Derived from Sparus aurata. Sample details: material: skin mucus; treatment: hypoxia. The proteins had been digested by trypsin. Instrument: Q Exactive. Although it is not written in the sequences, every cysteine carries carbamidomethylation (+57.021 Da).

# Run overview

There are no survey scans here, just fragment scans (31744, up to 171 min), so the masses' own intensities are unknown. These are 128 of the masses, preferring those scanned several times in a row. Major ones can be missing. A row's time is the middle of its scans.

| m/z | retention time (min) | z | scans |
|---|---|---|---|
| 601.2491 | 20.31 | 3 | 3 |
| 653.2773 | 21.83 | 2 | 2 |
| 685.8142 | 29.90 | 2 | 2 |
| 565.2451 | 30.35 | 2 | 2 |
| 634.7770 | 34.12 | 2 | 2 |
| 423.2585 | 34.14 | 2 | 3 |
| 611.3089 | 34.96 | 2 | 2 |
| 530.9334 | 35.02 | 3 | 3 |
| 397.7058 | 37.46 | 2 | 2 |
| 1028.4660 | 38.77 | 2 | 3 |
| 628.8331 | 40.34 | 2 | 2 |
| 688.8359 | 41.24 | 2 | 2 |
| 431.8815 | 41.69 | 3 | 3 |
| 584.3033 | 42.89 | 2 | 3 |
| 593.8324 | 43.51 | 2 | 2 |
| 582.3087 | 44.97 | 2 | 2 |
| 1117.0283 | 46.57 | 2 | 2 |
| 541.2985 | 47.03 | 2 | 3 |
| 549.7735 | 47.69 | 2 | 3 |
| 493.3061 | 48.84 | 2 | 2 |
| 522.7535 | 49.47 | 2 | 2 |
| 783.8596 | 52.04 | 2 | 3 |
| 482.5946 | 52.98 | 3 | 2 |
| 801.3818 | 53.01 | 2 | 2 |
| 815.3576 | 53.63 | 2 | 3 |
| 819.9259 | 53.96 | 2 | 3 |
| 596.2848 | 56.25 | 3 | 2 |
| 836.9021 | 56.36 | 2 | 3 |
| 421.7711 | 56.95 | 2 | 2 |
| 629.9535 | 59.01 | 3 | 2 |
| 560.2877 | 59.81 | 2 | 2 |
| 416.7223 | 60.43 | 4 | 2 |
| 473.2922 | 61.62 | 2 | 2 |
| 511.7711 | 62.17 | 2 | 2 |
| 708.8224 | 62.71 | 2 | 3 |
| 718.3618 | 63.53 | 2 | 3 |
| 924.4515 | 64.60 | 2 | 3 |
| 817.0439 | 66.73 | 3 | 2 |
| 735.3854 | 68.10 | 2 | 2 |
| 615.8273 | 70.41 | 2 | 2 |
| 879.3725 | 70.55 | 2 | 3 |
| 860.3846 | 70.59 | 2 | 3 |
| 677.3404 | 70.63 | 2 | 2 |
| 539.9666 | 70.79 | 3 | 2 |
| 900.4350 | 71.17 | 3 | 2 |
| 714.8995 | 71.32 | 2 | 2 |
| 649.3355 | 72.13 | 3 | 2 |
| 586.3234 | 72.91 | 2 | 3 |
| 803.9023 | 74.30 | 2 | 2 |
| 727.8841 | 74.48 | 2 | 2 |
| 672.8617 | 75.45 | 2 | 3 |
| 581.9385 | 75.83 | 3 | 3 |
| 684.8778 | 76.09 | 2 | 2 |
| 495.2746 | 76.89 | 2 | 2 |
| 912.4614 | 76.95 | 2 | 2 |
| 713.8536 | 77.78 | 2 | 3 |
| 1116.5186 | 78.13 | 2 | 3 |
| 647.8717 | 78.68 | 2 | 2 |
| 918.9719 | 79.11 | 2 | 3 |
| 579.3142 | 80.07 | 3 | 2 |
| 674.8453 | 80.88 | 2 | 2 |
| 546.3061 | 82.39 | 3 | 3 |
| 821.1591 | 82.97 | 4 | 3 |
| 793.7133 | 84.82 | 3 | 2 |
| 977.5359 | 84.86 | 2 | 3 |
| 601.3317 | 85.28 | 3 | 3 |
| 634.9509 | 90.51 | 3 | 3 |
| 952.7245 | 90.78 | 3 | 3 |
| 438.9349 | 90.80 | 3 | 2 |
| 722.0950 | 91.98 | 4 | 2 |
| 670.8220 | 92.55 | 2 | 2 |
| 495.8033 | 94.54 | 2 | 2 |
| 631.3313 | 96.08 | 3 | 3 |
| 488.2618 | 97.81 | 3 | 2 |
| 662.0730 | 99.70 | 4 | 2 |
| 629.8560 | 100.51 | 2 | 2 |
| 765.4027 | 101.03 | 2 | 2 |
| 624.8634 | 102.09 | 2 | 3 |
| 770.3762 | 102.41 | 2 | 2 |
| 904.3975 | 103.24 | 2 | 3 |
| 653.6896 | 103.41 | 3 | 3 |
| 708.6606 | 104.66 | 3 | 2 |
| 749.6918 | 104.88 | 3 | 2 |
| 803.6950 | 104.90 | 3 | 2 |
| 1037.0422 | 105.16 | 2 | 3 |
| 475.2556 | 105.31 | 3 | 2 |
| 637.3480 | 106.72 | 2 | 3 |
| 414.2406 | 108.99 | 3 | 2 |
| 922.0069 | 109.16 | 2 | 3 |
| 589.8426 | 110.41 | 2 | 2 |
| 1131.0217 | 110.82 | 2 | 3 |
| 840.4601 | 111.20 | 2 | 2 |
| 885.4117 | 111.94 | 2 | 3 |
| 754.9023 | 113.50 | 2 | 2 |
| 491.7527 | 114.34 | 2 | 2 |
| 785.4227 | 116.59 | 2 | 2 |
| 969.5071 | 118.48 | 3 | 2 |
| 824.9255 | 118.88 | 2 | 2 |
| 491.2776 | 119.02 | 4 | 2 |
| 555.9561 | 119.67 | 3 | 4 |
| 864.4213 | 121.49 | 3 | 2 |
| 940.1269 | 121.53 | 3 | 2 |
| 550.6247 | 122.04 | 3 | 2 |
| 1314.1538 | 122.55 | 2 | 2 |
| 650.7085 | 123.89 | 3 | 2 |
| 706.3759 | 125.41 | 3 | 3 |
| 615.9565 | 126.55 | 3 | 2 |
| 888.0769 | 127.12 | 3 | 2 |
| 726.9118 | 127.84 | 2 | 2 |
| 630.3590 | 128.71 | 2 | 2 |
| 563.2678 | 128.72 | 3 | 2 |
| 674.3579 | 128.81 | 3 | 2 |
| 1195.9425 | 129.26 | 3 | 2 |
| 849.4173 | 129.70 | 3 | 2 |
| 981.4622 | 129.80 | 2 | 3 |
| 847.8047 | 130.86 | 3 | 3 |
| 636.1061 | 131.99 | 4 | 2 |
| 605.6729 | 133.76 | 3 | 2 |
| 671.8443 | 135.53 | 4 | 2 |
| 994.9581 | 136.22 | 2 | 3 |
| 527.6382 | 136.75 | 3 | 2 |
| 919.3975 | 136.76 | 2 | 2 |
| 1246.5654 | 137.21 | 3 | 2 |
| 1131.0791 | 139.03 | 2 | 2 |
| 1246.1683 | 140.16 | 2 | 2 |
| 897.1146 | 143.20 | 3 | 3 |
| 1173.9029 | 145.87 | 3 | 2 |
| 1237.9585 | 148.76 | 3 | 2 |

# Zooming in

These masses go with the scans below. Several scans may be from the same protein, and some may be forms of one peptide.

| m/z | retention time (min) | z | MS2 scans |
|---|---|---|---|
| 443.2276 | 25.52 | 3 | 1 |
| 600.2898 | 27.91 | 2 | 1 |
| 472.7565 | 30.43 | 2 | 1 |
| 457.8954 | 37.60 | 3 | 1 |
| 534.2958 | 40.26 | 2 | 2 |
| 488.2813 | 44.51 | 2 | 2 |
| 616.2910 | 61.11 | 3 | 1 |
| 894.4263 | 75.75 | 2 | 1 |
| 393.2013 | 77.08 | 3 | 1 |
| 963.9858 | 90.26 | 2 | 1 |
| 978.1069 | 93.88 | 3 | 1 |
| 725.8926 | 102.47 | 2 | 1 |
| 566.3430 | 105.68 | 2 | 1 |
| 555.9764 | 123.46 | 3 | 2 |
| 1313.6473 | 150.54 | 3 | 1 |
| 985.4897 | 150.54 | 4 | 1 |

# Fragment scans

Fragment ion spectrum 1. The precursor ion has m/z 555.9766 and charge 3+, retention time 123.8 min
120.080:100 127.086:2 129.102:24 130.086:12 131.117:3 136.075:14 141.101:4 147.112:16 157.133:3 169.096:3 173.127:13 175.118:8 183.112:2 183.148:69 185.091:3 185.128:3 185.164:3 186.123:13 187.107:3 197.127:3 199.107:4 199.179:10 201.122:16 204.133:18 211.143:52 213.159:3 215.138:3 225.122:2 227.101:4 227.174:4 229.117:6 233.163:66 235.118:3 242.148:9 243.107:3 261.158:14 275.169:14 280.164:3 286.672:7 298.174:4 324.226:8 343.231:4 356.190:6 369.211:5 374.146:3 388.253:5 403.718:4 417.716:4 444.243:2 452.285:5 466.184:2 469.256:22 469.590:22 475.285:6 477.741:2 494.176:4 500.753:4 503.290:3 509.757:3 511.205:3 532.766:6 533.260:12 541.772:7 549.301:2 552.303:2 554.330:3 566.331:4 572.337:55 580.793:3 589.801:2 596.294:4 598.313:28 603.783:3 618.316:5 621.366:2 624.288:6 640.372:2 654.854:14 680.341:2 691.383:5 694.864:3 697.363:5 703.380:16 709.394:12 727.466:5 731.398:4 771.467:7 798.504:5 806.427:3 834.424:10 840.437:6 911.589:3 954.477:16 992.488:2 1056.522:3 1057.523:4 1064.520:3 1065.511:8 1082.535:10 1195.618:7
Peak assignments: imm(F) at 120.080 | y1-H2O at 129.102 | y1-NH3 at 130.086 | y1 at 147.112 | internal LA-CO at 157.133 | internal SL-CO at 173.127 | internal SL-H2O at 183.112 | internal PL-CO at 183.148 | internal PS at 185.091 | internal LA at 185.128 | y2-H2O at 186.123 | y2-NH3 at 187.107 | internal LI-CO at 199.179 | internal SL at 201.122 | y2 at 204.133 | internal PL at 211.143 | internal LI at 227.174 | a2 at 233.163 | internal HP at 235.118 | internal IQ at 242.148 | internal QN at 243.107 | b2 at 261.158 | y3 at 275.169 | internal PSL-H2O at 280.164 | y6^2 at 286.672 | internal PSL at 298.174 | internal PLI at 324.226 | internal IQN at 356.190 | internal PSLA at 369.211 | internal QNM at 374.146 | y4 at 388.253 | internal PLIQ at 452.285 | y13^3 at 469.256 | y13^3+i at 469.590 | y5 at 475.285 | y9^2 at 477.741 | internal QNMH at 511.205 | y10-H2O^2 at 532.766 | y10-NH3^2 at 533.260 | y10^2 at 541.772 | y6-H2O at 554.330 | internal PLIQN at 566.331 | y6 at 572.337 | y11-NH3^2 at 589.801 | y11^2 at 598.313 | y12^2 at 654.854 | y7-H2O at 691.383 | y13-NH3^2 at 694.864 | internal PLIQNM at 697.363 | y13^2 at 703.380 | y7 at 709.394 | y8 at 840.437 | y9 at 954.477 | y10-H2O at 1064.520 | y10-NH3 at 1065.511 | y10 at 1082.535 | y11 at 1195.618
What it could be:
* LFPLIQNMHPSLAGK (99%)
From: Polyadenylate-binding protein (pabpc1a, A0A671V875)

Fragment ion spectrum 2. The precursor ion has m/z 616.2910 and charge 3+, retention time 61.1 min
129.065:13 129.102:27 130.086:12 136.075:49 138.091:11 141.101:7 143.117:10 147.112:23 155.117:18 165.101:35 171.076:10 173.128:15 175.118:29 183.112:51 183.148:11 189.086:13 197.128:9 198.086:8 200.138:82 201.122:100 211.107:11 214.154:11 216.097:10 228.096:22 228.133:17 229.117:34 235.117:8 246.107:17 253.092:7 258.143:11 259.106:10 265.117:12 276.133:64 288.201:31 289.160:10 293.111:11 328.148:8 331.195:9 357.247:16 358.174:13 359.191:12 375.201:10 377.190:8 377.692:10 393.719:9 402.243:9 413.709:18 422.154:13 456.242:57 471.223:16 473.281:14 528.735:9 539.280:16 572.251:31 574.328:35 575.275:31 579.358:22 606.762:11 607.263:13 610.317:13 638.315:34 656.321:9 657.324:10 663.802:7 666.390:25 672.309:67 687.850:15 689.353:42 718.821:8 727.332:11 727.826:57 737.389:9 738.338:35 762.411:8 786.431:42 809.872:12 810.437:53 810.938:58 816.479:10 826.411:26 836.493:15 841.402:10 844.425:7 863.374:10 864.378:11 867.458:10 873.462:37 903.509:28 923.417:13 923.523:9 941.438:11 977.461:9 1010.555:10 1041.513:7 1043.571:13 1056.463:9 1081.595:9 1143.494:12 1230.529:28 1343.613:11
Peak assignments: y1 at 175.118 | a2 at 201.122 | b2-H2O at 211.107 | b2 at 229.117 | y2 at 289.160 | b3-H2O at 358.174 | internal VFQ at 375.201 | y3 at 402.243 | y7^2 at 413.709 | y8^2 at 471.223 | y4 at 473.281 | y9^2 at 528.735 | y10^2 at 572.251 | y5 at 574.328 | y11-H2O^2 at 606.762 | y11-H2O^2+i at 607.263 | y12^2 at 672.309 | y6 at 689.353 | y13-H2O^2 at 727.332 | y13-NH3^2 at 727.826 | y14^2 at 809.872 | y7 at 826.411 | y8 at 941.438 | y9 at 1056.463 | y10 at 1143.494 | y11 at 1230.529 | y12 at 1343.613
What it could be:
* EVFQISSDDHDTAINR (99%)
From: DCC-interacting protein 13-alpha (APPL1, A0A671X9V0)
Likely co-fragmented peptide: YEEMQSSAGQYGDDLR, 3+, precursor 616.93. Ions: y2 at 288.201 | b2 at 293.111 | b3 at 422.154 | y5 at 575.275 | y6 at 738.338 | y8 at 923.417

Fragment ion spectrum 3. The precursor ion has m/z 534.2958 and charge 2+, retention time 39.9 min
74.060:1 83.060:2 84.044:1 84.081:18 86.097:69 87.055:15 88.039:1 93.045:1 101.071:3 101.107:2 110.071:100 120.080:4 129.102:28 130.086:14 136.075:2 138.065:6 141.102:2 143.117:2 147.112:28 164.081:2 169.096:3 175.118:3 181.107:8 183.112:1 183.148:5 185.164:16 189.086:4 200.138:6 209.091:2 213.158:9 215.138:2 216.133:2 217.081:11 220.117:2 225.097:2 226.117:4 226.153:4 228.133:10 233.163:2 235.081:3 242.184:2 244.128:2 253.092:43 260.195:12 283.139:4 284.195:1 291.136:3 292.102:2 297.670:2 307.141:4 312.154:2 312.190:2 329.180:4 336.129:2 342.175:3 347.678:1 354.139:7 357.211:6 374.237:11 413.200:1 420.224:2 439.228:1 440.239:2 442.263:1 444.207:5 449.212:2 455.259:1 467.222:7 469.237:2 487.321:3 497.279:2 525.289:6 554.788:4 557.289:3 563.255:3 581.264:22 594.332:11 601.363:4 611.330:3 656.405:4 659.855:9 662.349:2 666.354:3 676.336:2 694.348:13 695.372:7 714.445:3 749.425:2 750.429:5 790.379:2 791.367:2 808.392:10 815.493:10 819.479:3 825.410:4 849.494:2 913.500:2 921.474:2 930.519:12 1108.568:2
Peak assignments: imm(T) at 74.060 | imm(K-NH3) at 84.081 | imm(L/I) at 86.097 | imm(N) at 87.055 | imm(D) at 88.039 | imm(K) at 101.107 | imm(H) at 110.071 | y1-H2O at 129.102 | y1-NH3 at 130.086 | y1 at 147.112 | internal DT-CO at 189.086 | internal IN-CO at 200.138 | internal TI at 215.138 | internal DT at 217.081 | a2 at 225.097 | internal IN at 228.133 | b2-H2O at 235.081 | y2-H2O at 242.184 | b2 at 253.092 | y2 at 260.195 | b5^2 at 291.136 | internal TIN at 329.180 | b3-H2O at 336.129 | internal NIN at 342.175 | b6^2 at 347.678 | b3 at 354.139 | y3-NH3 at 357.211 | y3 at 374.237 | a4 at 439.228 | internal TINI at 442.263 | internal DTIN at 444.207 | b4-H2O at 449.212 | internal ININ at 455.259 | b4 at 467.222 | y4 at 487.321 | precursor-H2O^2 at 525.289 | b5-H2O at 563.255 | b5 at 581.264 | y5 at 601.363 | a6 at 666.354 | b6-H2O at 676.336 | b6 at 694.348 | y6 at 714.445 | b7-H2O at 790.379 | b7-NH3 at 791.367 | b7 at 808.392 | y7 at 815.493 | y8-NH3 at 913.500 | b8 at 921.474 | y8 at 930.519
What it could be:
* HDTININLK (99%)
From: Glutathione S-transferase omega (GSTO1, A0A671WJM6)

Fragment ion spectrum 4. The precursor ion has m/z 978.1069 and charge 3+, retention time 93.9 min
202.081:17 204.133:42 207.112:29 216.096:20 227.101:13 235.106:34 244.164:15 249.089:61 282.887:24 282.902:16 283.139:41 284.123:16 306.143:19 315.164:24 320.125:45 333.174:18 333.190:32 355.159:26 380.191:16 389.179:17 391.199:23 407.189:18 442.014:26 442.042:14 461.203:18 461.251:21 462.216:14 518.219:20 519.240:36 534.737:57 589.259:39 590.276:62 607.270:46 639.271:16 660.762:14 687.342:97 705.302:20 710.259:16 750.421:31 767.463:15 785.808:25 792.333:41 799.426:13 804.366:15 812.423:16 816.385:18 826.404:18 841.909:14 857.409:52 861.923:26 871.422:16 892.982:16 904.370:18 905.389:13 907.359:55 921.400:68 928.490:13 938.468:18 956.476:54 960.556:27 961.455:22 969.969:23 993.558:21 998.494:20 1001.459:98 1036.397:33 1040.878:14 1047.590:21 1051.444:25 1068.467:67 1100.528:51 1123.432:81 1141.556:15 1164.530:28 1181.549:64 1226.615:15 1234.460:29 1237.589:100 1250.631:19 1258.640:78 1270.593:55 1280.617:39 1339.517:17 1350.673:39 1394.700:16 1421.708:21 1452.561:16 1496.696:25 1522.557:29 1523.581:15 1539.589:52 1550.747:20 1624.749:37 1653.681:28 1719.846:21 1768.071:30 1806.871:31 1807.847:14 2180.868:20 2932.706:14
Peak assignments: y2 at 204.133 | b3 at 283.139 | y3-H2O at 315.164 | y3 at 333.174 | b4 at 380.191 | y4 at 462.216 | y5 at 519.240 | y6 at 590.276 | y13-H2O^2 at 660.762 | y7 at 705.302 | y8 at 792.333 | b10-NH3 at 904.370 | y9 at 907.359 | b10 at 921.400 | y10 at 1036.397 | b11-NH3 at 1051.444 | b11 at 1068.467 | y11 at 1123.432 | b12-NH3 at 1164.530 | b12 at 1181.549 | y12-NH3 at 1234.460 | b13 at 1280.617 | y14 at 1452.561 | y15-NH3 at 1522.557 | y15 at 1539.589
What it could be:
* PANPPGSDGQFLVLSNSQSEDSDAGEEGK (99%)
From: DCC-interacting protein 13-alpha (APPL1, A0A671X9V0)

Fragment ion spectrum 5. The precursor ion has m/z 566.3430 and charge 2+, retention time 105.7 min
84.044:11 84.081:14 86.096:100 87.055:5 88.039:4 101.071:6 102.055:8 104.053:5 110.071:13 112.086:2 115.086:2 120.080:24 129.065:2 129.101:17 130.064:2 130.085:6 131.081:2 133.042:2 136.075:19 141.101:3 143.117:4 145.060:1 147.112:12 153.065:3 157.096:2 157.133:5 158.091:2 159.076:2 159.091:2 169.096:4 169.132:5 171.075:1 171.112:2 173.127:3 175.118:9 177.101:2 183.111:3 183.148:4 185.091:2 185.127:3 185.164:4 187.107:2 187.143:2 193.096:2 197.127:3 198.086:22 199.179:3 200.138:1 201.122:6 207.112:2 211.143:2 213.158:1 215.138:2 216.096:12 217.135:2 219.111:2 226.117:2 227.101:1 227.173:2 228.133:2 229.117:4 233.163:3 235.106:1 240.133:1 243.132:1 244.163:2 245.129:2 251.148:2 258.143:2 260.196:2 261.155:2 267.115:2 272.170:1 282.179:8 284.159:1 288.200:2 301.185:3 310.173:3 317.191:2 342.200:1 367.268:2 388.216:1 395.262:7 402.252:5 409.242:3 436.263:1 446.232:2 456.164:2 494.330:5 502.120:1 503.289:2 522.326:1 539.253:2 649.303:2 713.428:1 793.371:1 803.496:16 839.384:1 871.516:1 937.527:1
Peak assignments: imm(K-NH3) at 84.081 | imm(L/I) at 86.096 | y1-H2O at 129.101 | y1-NH3 at 130.085 | imm(Y) at 136.075 | b2 at 145.060 | y1 at 147.112 | b3-H2O at 198.086 | b3 at 216.096 | internal ALP at 282.179 | y2 at 310.173 | internal LPAL at 395.262 | y7^2 at 402.252 | y3 at 409.242 | internal PALLV at 494.330 | y4 at 522.326 | y7 at 803.496
What it could be:
* GSALPALLVYK (99%)
From: Phosducin-like (PDCL, A0A671XNN1)

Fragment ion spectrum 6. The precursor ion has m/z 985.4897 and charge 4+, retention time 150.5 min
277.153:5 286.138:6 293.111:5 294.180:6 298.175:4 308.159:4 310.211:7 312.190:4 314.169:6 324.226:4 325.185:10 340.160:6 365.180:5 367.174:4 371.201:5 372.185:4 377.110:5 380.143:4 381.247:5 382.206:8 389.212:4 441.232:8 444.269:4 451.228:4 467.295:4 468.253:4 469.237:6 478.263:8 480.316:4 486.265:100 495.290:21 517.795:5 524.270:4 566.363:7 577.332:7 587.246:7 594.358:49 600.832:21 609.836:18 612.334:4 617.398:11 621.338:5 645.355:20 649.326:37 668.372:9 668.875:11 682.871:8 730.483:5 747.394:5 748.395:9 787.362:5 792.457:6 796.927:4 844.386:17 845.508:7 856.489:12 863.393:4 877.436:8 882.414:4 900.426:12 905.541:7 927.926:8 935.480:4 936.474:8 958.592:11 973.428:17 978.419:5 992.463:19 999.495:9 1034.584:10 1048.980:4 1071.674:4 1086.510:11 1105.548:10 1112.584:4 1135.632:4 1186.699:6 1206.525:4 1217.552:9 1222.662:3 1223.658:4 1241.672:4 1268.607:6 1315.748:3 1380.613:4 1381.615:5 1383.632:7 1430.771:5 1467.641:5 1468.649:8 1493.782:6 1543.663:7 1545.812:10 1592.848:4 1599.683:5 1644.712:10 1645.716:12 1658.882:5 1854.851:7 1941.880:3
Peak assignments: internal IY at 277.153 | internal GEV at 286.138 | internal YE at 293.111 | internal PTL-H2O at 294.180 | internal VPT at 298.175 | b3-NH3 at 308.159 | internal LVP at 310.211 | internal PTL at 312.190 | b3 at 325.185 | internal PQN at 340.160 | b4-NH3 at 365.180 | y3-H2O at 371.201 | y3-NH3 at 372.185 | internal TCD at 377.110 | internal YES at 380.143 | internal PLGL at 381.247 | b4 at 382.206 | y3 at 389.212 | internal PTLE at 441.232 | a5 at 467.295 | y4-H2O at 468.253 | y4-NH3 at 469.237 | b5-NH3 at 478.263 | internal PLGLV at 480.316 | y4 at 486.265 | b5 at 495.290 | a6 at 566.363 | b6-NH3 at 577.332 | internal PITCD at 587.246 | b6 at 594.358 | y5 at 649.326 | y6 at 748.395 | b8 at 792.457 | y7 at 877.436 | b9 at 905.541 | y15^2 at 927.926 | y8 at 992.463 | b10 at 1034.584 | y9 at 1105.548 | b11 at 1135.632 | y10 at 1268.607 | y11 at 1383.632 | b15 at 1493.782 | y12 at 1543.663 | b16 at 1592.848 | y13 at 1644.712 | y13+i at 1645.716 | y15 at 1854.851 | y16 at 1941.880
What it could be:
* NPLGLVPTLETTAGEVIYESPITCDYLDEVYPQNK (99%)
From: Glutathione S-transferase omega (GSTO1, A0A671WJM6)

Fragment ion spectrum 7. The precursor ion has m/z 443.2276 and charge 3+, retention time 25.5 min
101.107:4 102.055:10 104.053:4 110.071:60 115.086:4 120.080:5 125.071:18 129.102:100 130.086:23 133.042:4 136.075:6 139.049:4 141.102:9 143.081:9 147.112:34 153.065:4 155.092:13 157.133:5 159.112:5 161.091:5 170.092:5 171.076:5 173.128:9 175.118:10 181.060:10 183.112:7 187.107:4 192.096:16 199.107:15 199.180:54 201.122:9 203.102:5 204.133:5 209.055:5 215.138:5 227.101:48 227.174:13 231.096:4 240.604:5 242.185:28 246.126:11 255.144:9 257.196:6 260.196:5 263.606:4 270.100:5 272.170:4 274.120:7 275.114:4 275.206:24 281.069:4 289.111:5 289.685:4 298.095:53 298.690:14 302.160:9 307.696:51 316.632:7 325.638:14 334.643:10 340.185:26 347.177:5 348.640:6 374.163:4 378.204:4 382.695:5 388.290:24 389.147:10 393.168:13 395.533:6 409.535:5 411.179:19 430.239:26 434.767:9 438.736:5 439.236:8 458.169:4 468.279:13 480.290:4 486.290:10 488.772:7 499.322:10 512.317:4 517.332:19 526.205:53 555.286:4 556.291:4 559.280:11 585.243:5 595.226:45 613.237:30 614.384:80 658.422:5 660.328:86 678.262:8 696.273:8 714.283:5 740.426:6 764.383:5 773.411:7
Peak assignments: imm(K) at 101.107 | imm(E) at 102.055 | imm(H) at 110.071 | y1-H2O at 129.102 | y1-NH3 at 130.086 | imm(C(cam)) at 133.042 | y1 at 147.112 | internal TP at 199.107 | internal PE at 227.101 | internal LK at 242.185 | internal CL-CO at 246.126 | y2-H2O at 257.196 | b4^2 at 263.606 | a2 at 270.100 | internal CL at 274.120 | y2 at 275.206 | b2 at 298.095 | y5-H2O^2 at 298.690 | y5^2 at 307.696 | internal PEL at 340.185 | b6-H2O^2 at 348.640 | y3 at 388.290 | internal CLD at 389.147 | b3-H2O at 393.168 | b3 at 411.179 | internal PELK at 468.279 | y4-H2O at 499.322 | y4 at 517.332 | b4 at 526.205 | a5 at 585.243 | b5-H2O at 595.226 | b5 at 613.237 | y5 at 614.384 | b6-H2O at 696.273 | b6 at 714.283
What it could be:
* HCLDSTPELKK (99%)
From: Glutathione S-transferase omega (GSTO1, A0A671WJM6)
Likely co-fragmented peptide: LITESAPR, 2+, precursor 443.75. Ions: y1 at 175.118 | b2 at 227.174 | y2 at 272.170 | y4 at 430.239 | y5 at 559.280 | y6 at 660.328 | y7 at 773.411

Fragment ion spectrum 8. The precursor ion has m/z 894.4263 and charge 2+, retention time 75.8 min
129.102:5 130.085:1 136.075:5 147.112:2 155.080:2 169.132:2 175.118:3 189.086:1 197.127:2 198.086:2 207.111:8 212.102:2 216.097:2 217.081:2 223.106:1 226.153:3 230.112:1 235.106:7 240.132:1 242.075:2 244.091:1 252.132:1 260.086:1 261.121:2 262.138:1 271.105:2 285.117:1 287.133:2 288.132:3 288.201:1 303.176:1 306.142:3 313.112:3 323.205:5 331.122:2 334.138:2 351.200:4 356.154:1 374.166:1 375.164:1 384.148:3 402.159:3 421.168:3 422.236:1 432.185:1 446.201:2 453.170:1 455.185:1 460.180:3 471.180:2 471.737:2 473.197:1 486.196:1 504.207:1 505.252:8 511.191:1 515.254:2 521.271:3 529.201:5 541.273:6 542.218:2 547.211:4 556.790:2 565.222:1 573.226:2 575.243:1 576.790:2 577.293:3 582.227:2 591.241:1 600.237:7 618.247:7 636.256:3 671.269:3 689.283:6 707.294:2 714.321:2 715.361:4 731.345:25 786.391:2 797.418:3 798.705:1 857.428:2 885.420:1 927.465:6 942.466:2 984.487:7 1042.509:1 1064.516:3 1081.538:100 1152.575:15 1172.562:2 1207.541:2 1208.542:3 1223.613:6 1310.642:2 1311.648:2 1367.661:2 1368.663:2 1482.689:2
Peak assignments: internal PG at 155.080 | internal PV-CO at 169.132 | y1 at 175.118 | internal PV at 197.127 | internal GSA-H2O at 198.086 | a2 at 207.111 | internal SAA-H2O at 212.102 | internal GSA at 216.097 | internal SAA at 230.112 | b2 at 235.106 | internal AAP at 240.132 | internal N[+0.9840]GS-H2O at 242.075 | internal AN[+0.9840]G at 244.091 | internal PGP at 252.132 | internal N[+0.9840]GS at 260.086 | internal GSAA at 287.133 | b3-H2O at 288.132 | y2 at 288.201 | b3 at 306.142 | internal AN[+0.9840]GS at 331.122 | internal FAN[+0.9840] at 334.138 | internal PGPV at 351.200 | b4 at 421.168 | b5-H2O at 460.180 | y4 at 505.252 | y10^2 at 541.273 | b6-H2O at 547.211 | b6 at 565.222 | y11^2 at 576.790 | internal PGPVPE at 577.293 | b7-H2O at 618.247 | b7 at 636.256 | b8-H2O at 689.283 | b8 at 707.294 | y6-NH3 at 714.321 | y6 at 731.345 | precursor-H2O^2 at 885.420 | y8 at 927.465 | y9 at 984.487 | y10-NH3 at 1064.516 | y10 at 1081.538 | y11 at 1152.575 | y12 at 1223.613 | y13 at 1310.642 | y13+i at 1311.648 | y14 at 1367.661 | y14+i at 1368.663 | y15 at 1482.689
What it could be:
* SFAN[+0.9840]GSAAPGPVPEGCIR (99%)
From: Glutathione S-transferase omega (GSTO1, A0A671WJM6)

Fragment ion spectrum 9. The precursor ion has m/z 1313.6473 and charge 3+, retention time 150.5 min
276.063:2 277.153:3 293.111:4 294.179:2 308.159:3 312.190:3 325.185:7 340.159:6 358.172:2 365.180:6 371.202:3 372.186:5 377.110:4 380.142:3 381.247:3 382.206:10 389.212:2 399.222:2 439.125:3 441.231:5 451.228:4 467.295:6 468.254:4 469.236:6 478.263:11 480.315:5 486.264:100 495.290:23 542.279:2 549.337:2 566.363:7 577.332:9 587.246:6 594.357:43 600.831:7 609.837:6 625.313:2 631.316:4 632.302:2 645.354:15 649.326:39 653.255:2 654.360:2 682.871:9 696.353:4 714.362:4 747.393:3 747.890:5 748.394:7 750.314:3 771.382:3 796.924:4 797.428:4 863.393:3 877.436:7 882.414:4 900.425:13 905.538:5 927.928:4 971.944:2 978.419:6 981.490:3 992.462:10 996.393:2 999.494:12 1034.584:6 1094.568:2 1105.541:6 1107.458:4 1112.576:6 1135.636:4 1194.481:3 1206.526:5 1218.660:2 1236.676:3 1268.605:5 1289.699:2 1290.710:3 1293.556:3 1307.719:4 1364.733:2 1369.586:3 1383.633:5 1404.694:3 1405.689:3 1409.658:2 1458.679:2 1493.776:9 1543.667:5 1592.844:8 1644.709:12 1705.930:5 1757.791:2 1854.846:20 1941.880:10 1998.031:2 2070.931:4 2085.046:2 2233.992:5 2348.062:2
The same neutral mass as scan 6, in a different charge state and at about the same time. Shared peaks include scan 6's y9, y10, y11, y12, y13, y15, y15^2 and y16.
Peak assignments: internal CD at 276.063 | internal IY at 277.153 | internal YE at 293.111 | internal PTL-H2O at 294.179 | b3-NH3 at 308.159 | internal PTL at 312.190 | b3 at 325.185 | internal PQN at 340.159 | b4-NH3 at 365.180 | y3-H2O at 371.202 | y3-NH3 at 372.186 | internal TCD at 377.110 | internal YES at 380.142 | internal PLGL at 381.247 | b4 at 382.206 | y3 at 389.212 | internal GEVI at 399.222 | internal CDY at 439.125 | internal PTLE at 441.231 | a5 at 467.295 | y4-H2O at 468.254 | y4-NH3 at 469.236 | b5-NH3 at 478.263 | internal PLGLV at 480.315 | y4 at 486.264 | b5 at 495.290 | internal PTLET at 542.279 | a6 at 566.363 | b6-NH3 at 577.332 | internal PITCD at 587.246 | b6 at 594.357 | y5-NH3 at 632.302 | y5 at 649.326 | y6 at 748.394 | y7 at 877.436 | b9 at 905.538 | y15^2 at 927.928 | y8 at 992.462 | b10 at 1034.584 | y9 at 1105.541 | b11 at 1135.636 | b12-H2O at 1218.660 | b12 at 1236.676 | y10 at 1268.605 | b13-H2O at 1289.699 | b13-H2O+i at 1290.710 | b13 at 1307.719 | b14 at 1364.733 | y11 at 1383.633 | b15 at 1493.776 | y12 at 1543.667 | b16 at 1592.844 | y13 at 1644.709 | b17 at 1705.930 | y14 at 1757.791 | y15 at 1854.846 | y16 at 1941.880 | b19 at 1998.031 | y17 at 2070.931 | b20 at 2085.046 | y18 at 2233.992
What it could be:
* NPLGLVPTLETTAGEVIYESPITCDYLDEVYPQNK (99%)
From: Glutathione S-transferase omega (GSTO1, A0A671WJM6)

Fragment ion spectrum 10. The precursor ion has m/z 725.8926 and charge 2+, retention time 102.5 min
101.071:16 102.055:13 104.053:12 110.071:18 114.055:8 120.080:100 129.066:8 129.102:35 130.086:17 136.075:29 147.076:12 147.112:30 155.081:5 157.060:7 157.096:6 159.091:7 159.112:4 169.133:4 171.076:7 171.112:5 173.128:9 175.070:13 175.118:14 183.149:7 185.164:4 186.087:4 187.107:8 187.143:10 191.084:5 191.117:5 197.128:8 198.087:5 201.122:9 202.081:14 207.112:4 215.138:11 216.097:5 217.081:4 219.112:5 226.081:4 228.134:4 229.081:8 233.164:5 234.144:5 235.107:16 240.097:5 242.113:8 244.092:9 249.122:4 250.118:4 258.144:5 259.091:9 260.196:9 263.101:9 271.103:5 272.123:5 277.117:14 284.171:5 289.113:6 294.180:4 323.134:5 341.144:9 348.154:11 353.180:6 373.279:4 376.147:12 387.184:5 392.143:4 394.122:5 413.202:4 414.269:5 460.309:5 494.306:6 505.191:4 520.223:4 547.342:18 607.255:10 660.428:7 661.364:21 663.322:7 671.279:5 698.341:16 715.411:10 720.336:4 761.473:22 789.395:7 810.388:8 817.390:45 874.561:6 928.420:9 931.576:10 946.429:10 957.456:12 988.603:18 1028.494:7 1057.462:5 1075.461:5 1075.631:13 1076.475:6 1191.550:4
Peak assignments: y1-H2O at 129.102 | y1-NH3 at 130.086 | a2 at 147.076 | y1 at 147.112 | b2-H2O at 157.060 | b2 at 175.070 | internal SGG at 202.081 | internal GGL at 228.134 | b3-H2O at 244.092 | y2 at 260.196 | internal SSN-H2O at 271.103 | internal SSN at 289.113 | y3 at 373.279 | b4 at 376.147 | y4 at 460.309 | y5 at 547.342 | y6 at 660.428 | y7 at 761.473 | y8 at 874.561 | y9 at 931.576 | y10 at 988.603 | y11 at 1075.631
What it could be:
* SSSNSGGLTISSLLK (99%)
From: Vacuolar protein sorting-associated protein 53 homolog (VPS53, A0A671XWT5)

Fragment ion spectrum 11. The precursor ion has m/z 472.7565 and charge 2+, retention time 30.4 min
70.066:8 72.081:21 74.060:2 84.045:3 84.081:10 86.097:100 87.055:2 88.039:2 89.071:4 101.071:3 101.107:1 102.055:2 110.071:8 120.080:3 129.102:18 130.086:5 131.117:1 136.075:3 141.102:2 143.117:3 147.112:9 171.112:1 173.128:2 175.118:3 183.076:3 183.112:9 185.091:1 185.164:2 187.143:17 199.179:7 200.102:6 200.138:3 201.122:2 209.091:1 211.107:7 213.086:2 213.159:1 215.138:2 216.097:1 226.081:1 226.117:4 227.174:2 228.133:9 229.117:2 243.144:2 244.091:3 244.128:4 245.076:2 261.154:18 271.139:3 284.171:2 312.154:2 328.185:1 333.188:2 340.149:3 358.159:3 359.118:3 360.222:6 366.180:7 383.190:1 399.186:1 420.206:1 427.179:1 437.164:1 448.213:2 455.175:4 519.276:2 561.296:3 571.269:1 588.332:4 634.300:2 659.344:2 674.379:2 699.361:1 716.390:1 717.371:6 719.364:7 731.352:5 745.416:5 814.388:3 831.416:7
Peak assignments: imm(V) at 72.081 | imm(E-H2O) at 84.045 | imm(K-NH3) at 84.081 | imm(L/I) at 86.097 | imm(N) at 87.055 | imm(D) at 88.039 | imm(K) at 101.107 | imm(E) at 102.055 | y1-H2O at 129.102 | y1-NH3 at 130.086 | y1 at 147.112 | internal LV-CO at 185.164 | a2 at 200.138 | internal DL-CO at 201.122 | b2-NH3 at 211.107 | internal LV at 213.159 | internal NE-CO at 216.097 | internal NE-H2O at 226.081 | b2 at 228.133 | internal DL at 229.117 | y2-H2O at 243.144 | internal NE at 244.091 | y2-NH3 at 244.128 | internal ED at 245.076 | y2 at 261.154 | internal DLV at 328.185 | b3-NH3 at 340.149 | internal EDL at 358.159 | internal NED at 359.118 | y3 at 360.222 | b4-NH3 at 455.175 | y5 at 588.332 | y6-H2O at 699.361 | y6 at 717.371 | y7-NH3 at 814.388 | y7 at 831.416
What it could be:
* LNEDLVNK (99%)
From: Glutathione S-transferase omega (GSTO1, A0A671WJM6)

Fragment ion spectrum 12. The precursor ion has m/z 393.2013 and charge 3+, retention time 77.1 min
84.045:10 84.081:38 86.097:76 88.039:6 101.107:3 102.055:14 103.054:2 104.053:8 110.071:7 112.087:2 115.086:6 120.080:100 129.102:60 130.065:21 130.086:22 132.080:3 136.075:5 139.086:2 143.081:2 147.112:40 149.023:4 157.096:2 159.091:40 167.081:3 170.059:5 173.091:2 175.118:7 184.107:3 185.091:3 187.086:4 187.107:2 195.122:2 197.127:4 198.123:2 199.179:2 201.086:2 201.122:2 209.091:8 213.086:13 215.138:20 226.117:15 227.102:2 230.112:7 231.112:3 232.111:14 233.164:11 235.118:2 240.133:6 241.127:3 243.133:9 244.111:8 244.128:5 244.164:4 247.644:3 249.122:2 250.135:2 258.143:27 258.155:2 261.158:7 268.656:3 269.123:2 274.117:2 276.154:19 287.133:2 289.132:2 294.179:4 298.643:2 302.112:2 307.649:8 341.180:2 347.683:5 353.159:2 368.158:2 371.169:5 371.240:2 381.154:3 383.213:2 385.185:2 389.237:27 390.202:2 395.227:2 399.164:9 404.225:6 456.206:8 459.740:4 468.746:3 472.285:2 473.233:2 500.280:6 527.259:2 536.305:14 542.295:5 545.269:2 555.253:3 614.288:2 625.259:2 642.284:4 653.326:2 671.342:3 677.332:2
Peak assignments: imm(E-H2O) at 84.045 | imm(K-NH3) at 84.081 | imm(L/I) at 86.097 | a1 at 88.039 | imm(K) at 101.107 | imm(E) at 102.055 | imm(F) at 120.080 | y1-H2O at 129.102 | y1-NH3 at 130.086 | y1 at 147.112 | imm(W) at 159.091 | internal PD-CO at 185.091 | y3^2 at 195.122 | internal PD at 213.086 | internal LE-CO at 215.138 | b2-H2O at 226.117 | b2-NH3 at 227.102 | internal FL-CO at 233.164 | internal LE at 243.133 | b2 at 244.128 | y2-H2O at 258.143 | internal FL at 261.158 | y4^2 at 268.656 | internal DW-CO at 274.117 | y2 at 276.154 | internal DW at 302.112 | b3 at 341.180 | y3 at 389.237 | internal FLE at 390.202 | internal PDW at 399.164 | b4 at 456.206 | internal KPDW at 527.259 | y4 at 536.305 | a5 at 614.288 | b5-NH3 at 625.259 | b5 at 642.284
What it could be:
* DKPDWFLEK (99%)
From: Glutathione S-transferase omega (GSTO1, A0A671WJM6)

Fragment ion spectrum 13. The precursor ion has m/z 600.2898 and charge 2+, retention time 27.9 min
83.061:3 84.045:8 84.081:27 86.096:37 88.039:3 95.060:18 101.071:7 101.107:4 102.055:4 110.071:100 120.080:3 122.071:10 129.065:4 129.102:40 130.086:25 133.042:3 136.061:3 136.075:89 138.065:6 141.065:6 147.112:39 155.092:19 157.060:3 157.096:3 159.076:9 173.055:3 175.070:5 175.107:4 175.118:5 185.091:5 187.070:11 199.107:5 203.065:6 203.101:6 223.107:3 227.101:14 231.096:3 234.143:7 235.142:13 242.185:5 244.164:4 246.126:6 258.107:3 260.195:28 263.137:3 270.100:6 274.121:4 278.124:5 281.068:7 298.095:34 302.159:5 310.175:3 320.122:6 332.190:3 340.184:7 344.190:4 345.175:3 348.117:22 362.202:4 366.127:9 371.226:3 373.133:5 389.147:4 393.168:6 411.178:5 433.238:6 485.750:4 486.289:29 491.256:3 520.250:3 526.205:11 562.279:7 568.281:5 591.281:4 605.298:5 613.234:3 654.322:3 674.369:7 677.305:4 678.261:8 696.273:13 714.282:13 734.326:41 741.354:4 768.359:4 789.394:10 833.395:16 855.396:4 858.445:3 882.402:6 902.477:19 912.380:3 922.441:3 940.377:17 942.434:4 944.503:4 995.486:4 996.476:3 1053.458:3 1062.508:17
Against scan 7, the neutral mass is about 128.10 Da lighter. The peaks in common include scan 7's b2, b3, b4, b5, b6 and y1. Moved by the same mass: that scan's y3 to 260.195 (y2 here), y5 to 486.289 (y4 here).
Peak assignments: imm(E-H2O) at 84.045 | imm(K-NH3) at 84.081 | imm(L/I) at 86.096 | imm(D) at 88.039 | imm(K) at 101.107 | imm(E) at 102.055 | imm(H) at 110.071 | y1-H2O at 129.102 | y1-NH3 at 130.086 | imm(C(cam)) at 133.042 | y1 at 147.112 | internal DS-CO at 175.070 | internal TP at 199.107 | internal DS at 203.065 | internal PE at 227.101 | y2-H2O at 242.185 | internal CL-CO at 246.126 | y2 at 260.195 | a2 at 270.100 | internal CL at 274.121 | b2 at 298.095 | internal PEL at 340.184 | y3-H2O at 371.226 | internal CLD at 389.147 | b3-H2O at 393.168 | b3 at 411.178 | y4 at 486.289 | b4 at 526.205 | precursor-H2O^2 at 591.281 | b5 at 613.234 | y6 at 674.369 | b6-H2O at 696.273 | b6 at 714.282 | y7 at 789.394 | y8 at 902.477 | a8 at 912.380 | b8 at 940.377 | b9 at 1053.458 | y9 at 1062.508
What it could be:
* HCLDSTPELK (99%)
From: Glutathione S-transferase omega (GSTO1, A0A671WJM6)

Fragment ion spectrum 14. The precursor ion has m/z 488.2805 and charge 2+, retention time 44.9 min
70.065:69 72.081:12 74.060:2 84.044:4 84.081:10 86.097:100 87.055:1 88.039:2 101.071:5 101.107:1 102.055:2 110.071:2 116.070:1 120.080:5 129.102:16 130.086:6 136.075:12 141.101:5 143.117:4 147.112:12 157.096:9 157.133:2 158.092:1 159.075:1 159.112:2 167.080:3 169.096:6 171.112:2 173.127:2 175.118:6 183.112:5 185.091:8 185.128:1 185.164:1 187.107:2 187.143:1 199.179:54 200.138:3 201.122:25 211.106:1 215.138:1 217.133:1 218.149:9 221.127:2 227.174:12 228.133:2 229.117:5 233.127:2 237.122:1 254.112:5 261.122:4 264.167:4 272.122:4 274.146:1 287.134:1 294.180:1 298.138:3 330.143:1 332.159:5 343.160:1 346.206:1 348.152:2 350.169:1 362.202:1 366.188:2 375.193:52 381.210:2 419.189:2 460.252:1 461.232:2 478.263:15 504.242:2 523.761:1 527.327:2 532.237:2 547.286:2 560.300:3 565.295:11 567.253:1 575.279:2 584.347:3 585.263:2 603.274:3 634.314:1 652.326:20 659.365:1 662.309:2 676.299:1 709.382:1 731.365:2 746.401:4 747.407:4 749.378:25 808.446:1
Peak assignments: imm(P) at 70.065 | imm(K-NH3) at 84.081 | imm(L/I) at 86.097 | imm(K) at 101.107 | y1-H2O at 129.102 | y1-NH3 at 130.086 | imm(Y) at 136.075 | y1 at 147.112 | internal PS-CO at 157.096 | internal PS-H2O at 167.080 | internal PS at 185.091 | a2 at 199.179 | y2-H2O at 200.138 | y2-NH3 at 201.122 | y2 at 218.149 | b2 at 227.174 | internal PY-CO at 233.127 | internal PSS-H2O at 254.112 | internal PY at 261.122 | internal PSS at 272.122 | y5-H2O^2 at 274.146 | internal SPY-H2O at 330.143 | internal PYA at 332.159 | internal SPY at 348.152 | y7-H2O^2 at 366.188 | y7^2 at 375.193 | y3 at 381.210 | internal SPYA at 419.189 | y4-H2O at 460.252 | y4-NH3 at 461.232 | y4 at 478.263 | internal PSSPY at 532.237 | y5-H2O at 547.286 | y5 at 565.295 | internal PSSPYA at 603.274 | y6-H2O at 634.314 | y6 at 652.326 | y7-H2O at 731.365 | y7 at 749.378
What it could be:
* LLPSSPYAK (99%)
From: Glutathione S-transferase omega (GSTO1, A0A671WJM6)

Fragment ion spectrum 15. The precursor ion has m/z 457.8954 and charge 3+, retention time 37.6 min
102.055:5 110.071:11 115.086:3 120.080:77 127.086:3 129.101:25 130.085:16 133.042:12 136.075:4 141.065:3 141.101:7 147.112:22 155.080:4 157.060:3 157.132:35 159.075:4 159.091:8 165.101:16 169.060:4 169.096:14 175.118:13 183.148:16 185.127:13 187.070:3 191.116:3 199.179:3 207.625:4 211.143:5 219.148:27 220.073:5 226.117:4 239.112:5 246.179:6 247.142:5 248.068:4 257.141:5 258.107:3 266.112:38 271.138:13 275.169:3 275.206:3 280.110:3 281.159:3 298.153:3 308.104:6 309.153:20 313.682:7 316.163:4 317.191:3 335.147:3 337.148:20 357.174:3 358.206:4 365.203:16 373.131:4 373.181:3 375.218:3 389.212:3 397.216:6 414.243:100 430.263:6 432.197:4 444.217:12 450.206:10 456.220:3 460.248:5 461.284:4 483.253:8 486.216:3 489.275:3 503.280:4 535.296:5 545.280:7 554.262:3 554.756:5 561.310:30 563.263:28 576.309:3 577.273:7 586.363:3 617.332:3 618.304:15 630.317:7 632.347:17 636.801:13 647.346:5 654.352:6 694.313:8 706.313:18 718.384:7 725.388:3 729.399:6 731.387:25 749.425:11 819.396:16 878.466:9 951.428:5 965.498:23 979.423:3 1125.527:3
Peak assignments: imm(E) at 102.055 | imm(F) at 120.080 | y1-H2O at 129.101 | y1-NH3 at 130.085 | imm(C(cam)) at 133.042 | imm(Y) at 136.075 | y1 at 147.112 | a2 at 219.148 | y2 at 246.179 | b2 at 247.142 | y6^2 at 375.218 | y4 at 430.263 | y8^2 at 483.253 | y9-H2O^2 at 554.262 | y9-NH3^2 at 554.756 | y9^2 at 563.263 | y5 at 586.363 | y10^2 at 636.801 | y6 at 749.425 | y7 at 878.466 | y8 at 965.498 | y9 at 1125.527
What it could be:
* VFCSEYRPSVK (99%)
From: High mobility group protein B2 (hmgb2b, A0A671UKL0)

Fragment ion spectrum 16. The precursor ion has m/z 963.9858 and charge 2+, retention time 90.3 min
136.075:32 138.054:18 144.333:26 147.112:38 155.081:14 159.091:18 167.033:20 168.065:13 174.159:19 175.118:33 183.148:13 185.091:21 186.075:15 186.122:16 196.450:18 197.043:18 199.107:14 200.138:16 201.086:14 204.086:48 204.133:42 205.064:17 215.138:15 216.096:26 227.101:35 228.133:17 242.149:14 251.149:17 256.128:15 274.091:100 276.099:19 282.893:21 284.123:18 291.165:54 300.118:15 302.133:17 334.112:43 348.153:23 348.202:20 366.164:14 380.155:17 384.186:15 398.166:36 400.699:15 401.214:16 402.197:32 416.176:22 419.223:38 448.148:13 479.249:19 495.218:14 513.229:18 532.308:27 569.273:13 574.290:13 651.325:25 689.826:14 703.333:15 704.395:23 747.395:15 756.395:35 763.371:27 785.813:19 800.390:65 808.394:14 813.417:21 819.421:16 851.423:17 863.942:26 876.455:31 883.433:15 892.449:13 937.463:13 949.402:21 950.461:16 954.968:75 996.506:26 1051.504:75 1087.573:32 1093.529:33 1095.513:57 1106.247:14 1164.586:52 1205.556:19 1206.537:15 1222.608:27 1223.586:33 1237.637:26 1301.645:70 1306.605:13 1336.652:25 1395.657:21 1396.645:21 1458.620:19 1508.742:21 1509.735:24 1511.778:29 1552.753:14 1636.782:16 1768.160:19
Peak assignments: y1 at 147.112 | y2-H2O at 186.122 | b2 at 201.086 | y2 at 204.133 | internal LT at 215.138 | internal TN at 216.096 | internal LQ at 242.149 | internal IH at 251.149 | b3-H2O at 284.123 | y3 at 291.165 | b3 at 302.133 | internal PIH at 348.202 | internal ATNP at 384.186 | b4-H2O at 398.166 | y4-H2O at 401.214 | y4-NH3 at 402.197 | b4 at 416.176 | y4 at 419.223 | b5-H2O at 495.218 | b5 at 513.229 | y5 at 532.308 | y11-NH3^2 at 574.290 | y12^2 at 651.325 | b13-NH3^2 at 689.826 | y7 at 704.395 | y14-H2O^2 at 747.395 | y14^2 at 756.395 | b7 at 763.371 | y15^2 at 813.417 | y8 at 819.421 | y16^2 at 863.942 | b8 at 876.455 | y9 at 950.461 | precursor-H2O^2 at 954.968 | y10 at 1051.504 | y11 at 1164.586 | b11-H2O at 1205.556 | b11-NH3 at 1206.537 | y12 at 1301.645 | b12-H2O at 1306.605 | b13 at 1395.657 | b14 at 1508.742 | b14+i at 1509.735 | y14 at 1511.778 | b15 at 1636.782
What it could be:
* EATNPIHLTMDTALQSGK (99%)
From: Eukaryotic translation initiation factor 3 subunit F (EIF3F, A0A671UPF0)

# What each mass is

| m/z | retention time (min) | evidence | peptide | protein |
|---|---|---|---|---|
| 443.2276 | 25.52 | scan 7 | HCLDSTPELKK | GSTO1 |
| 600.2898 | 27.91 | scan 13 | HCLDSTPELK | GSTO1 |
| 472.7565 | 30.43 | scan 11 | LNEDLVNK | GSTO1 |
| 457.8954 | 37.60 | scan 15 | VFCSEYRPSVK | hmgb2b |
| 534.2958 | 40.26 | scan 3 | HDTININLK | GSTO1 |
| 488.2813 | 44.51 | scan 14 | LLPSSPYAK | GSTO1 |
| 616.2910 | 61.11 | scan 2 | EVFQISSDDHDTAINR | APPL1 |
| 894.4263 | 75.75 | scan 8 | SFAN[+0.9840]GSAAPGPVPEGCIR | GSTO1 |
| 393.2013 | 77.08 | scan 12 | DKPDWFLEK | GSTO1 |
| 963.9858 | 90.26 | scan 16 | EATNPIHLTMDTALQSGK | EIF3F |
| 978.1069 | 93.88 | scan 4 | PANPPGSDGQFLVLSNSQSEDSDAGEEGK | APPL1 |
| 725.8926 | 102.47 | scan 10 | SSSNSGGLTISSLLK | VPS53 |
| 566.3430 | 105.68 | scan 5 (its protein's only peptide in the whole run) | GSALPALLVYK | PDCL (rests on one peptide) |
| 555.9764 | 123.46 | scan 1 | LFPLIQNMHPSLAGK | pabpc1a |
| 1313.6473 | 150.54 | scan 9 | NPLGLVPTLETTAGEVIYESPITCDYLDEVYPQNK | GSTO1 |
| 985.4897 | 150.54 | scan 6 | NPLGLVPTLETTAGEVIYESPITCDYLDEVYPQNK | GSTO1 |

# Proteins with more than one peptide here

- Scans 2 and 4: 2 peptides of DCC-interacting protein 13-alpha (APPL1, A0A671X9V0). These scans cover residues 131-146 and 673-701 of its 708 residues.
- Scans 3, 6, 7, 8, 9, 11, 12, 13 and 14: 8 peptides of Glutathione S-transferase omega (GSTO1, A0A671WJM6). These scans cover residues 6-23, 47-108, 152-159 and 190-200 of its 239 residues.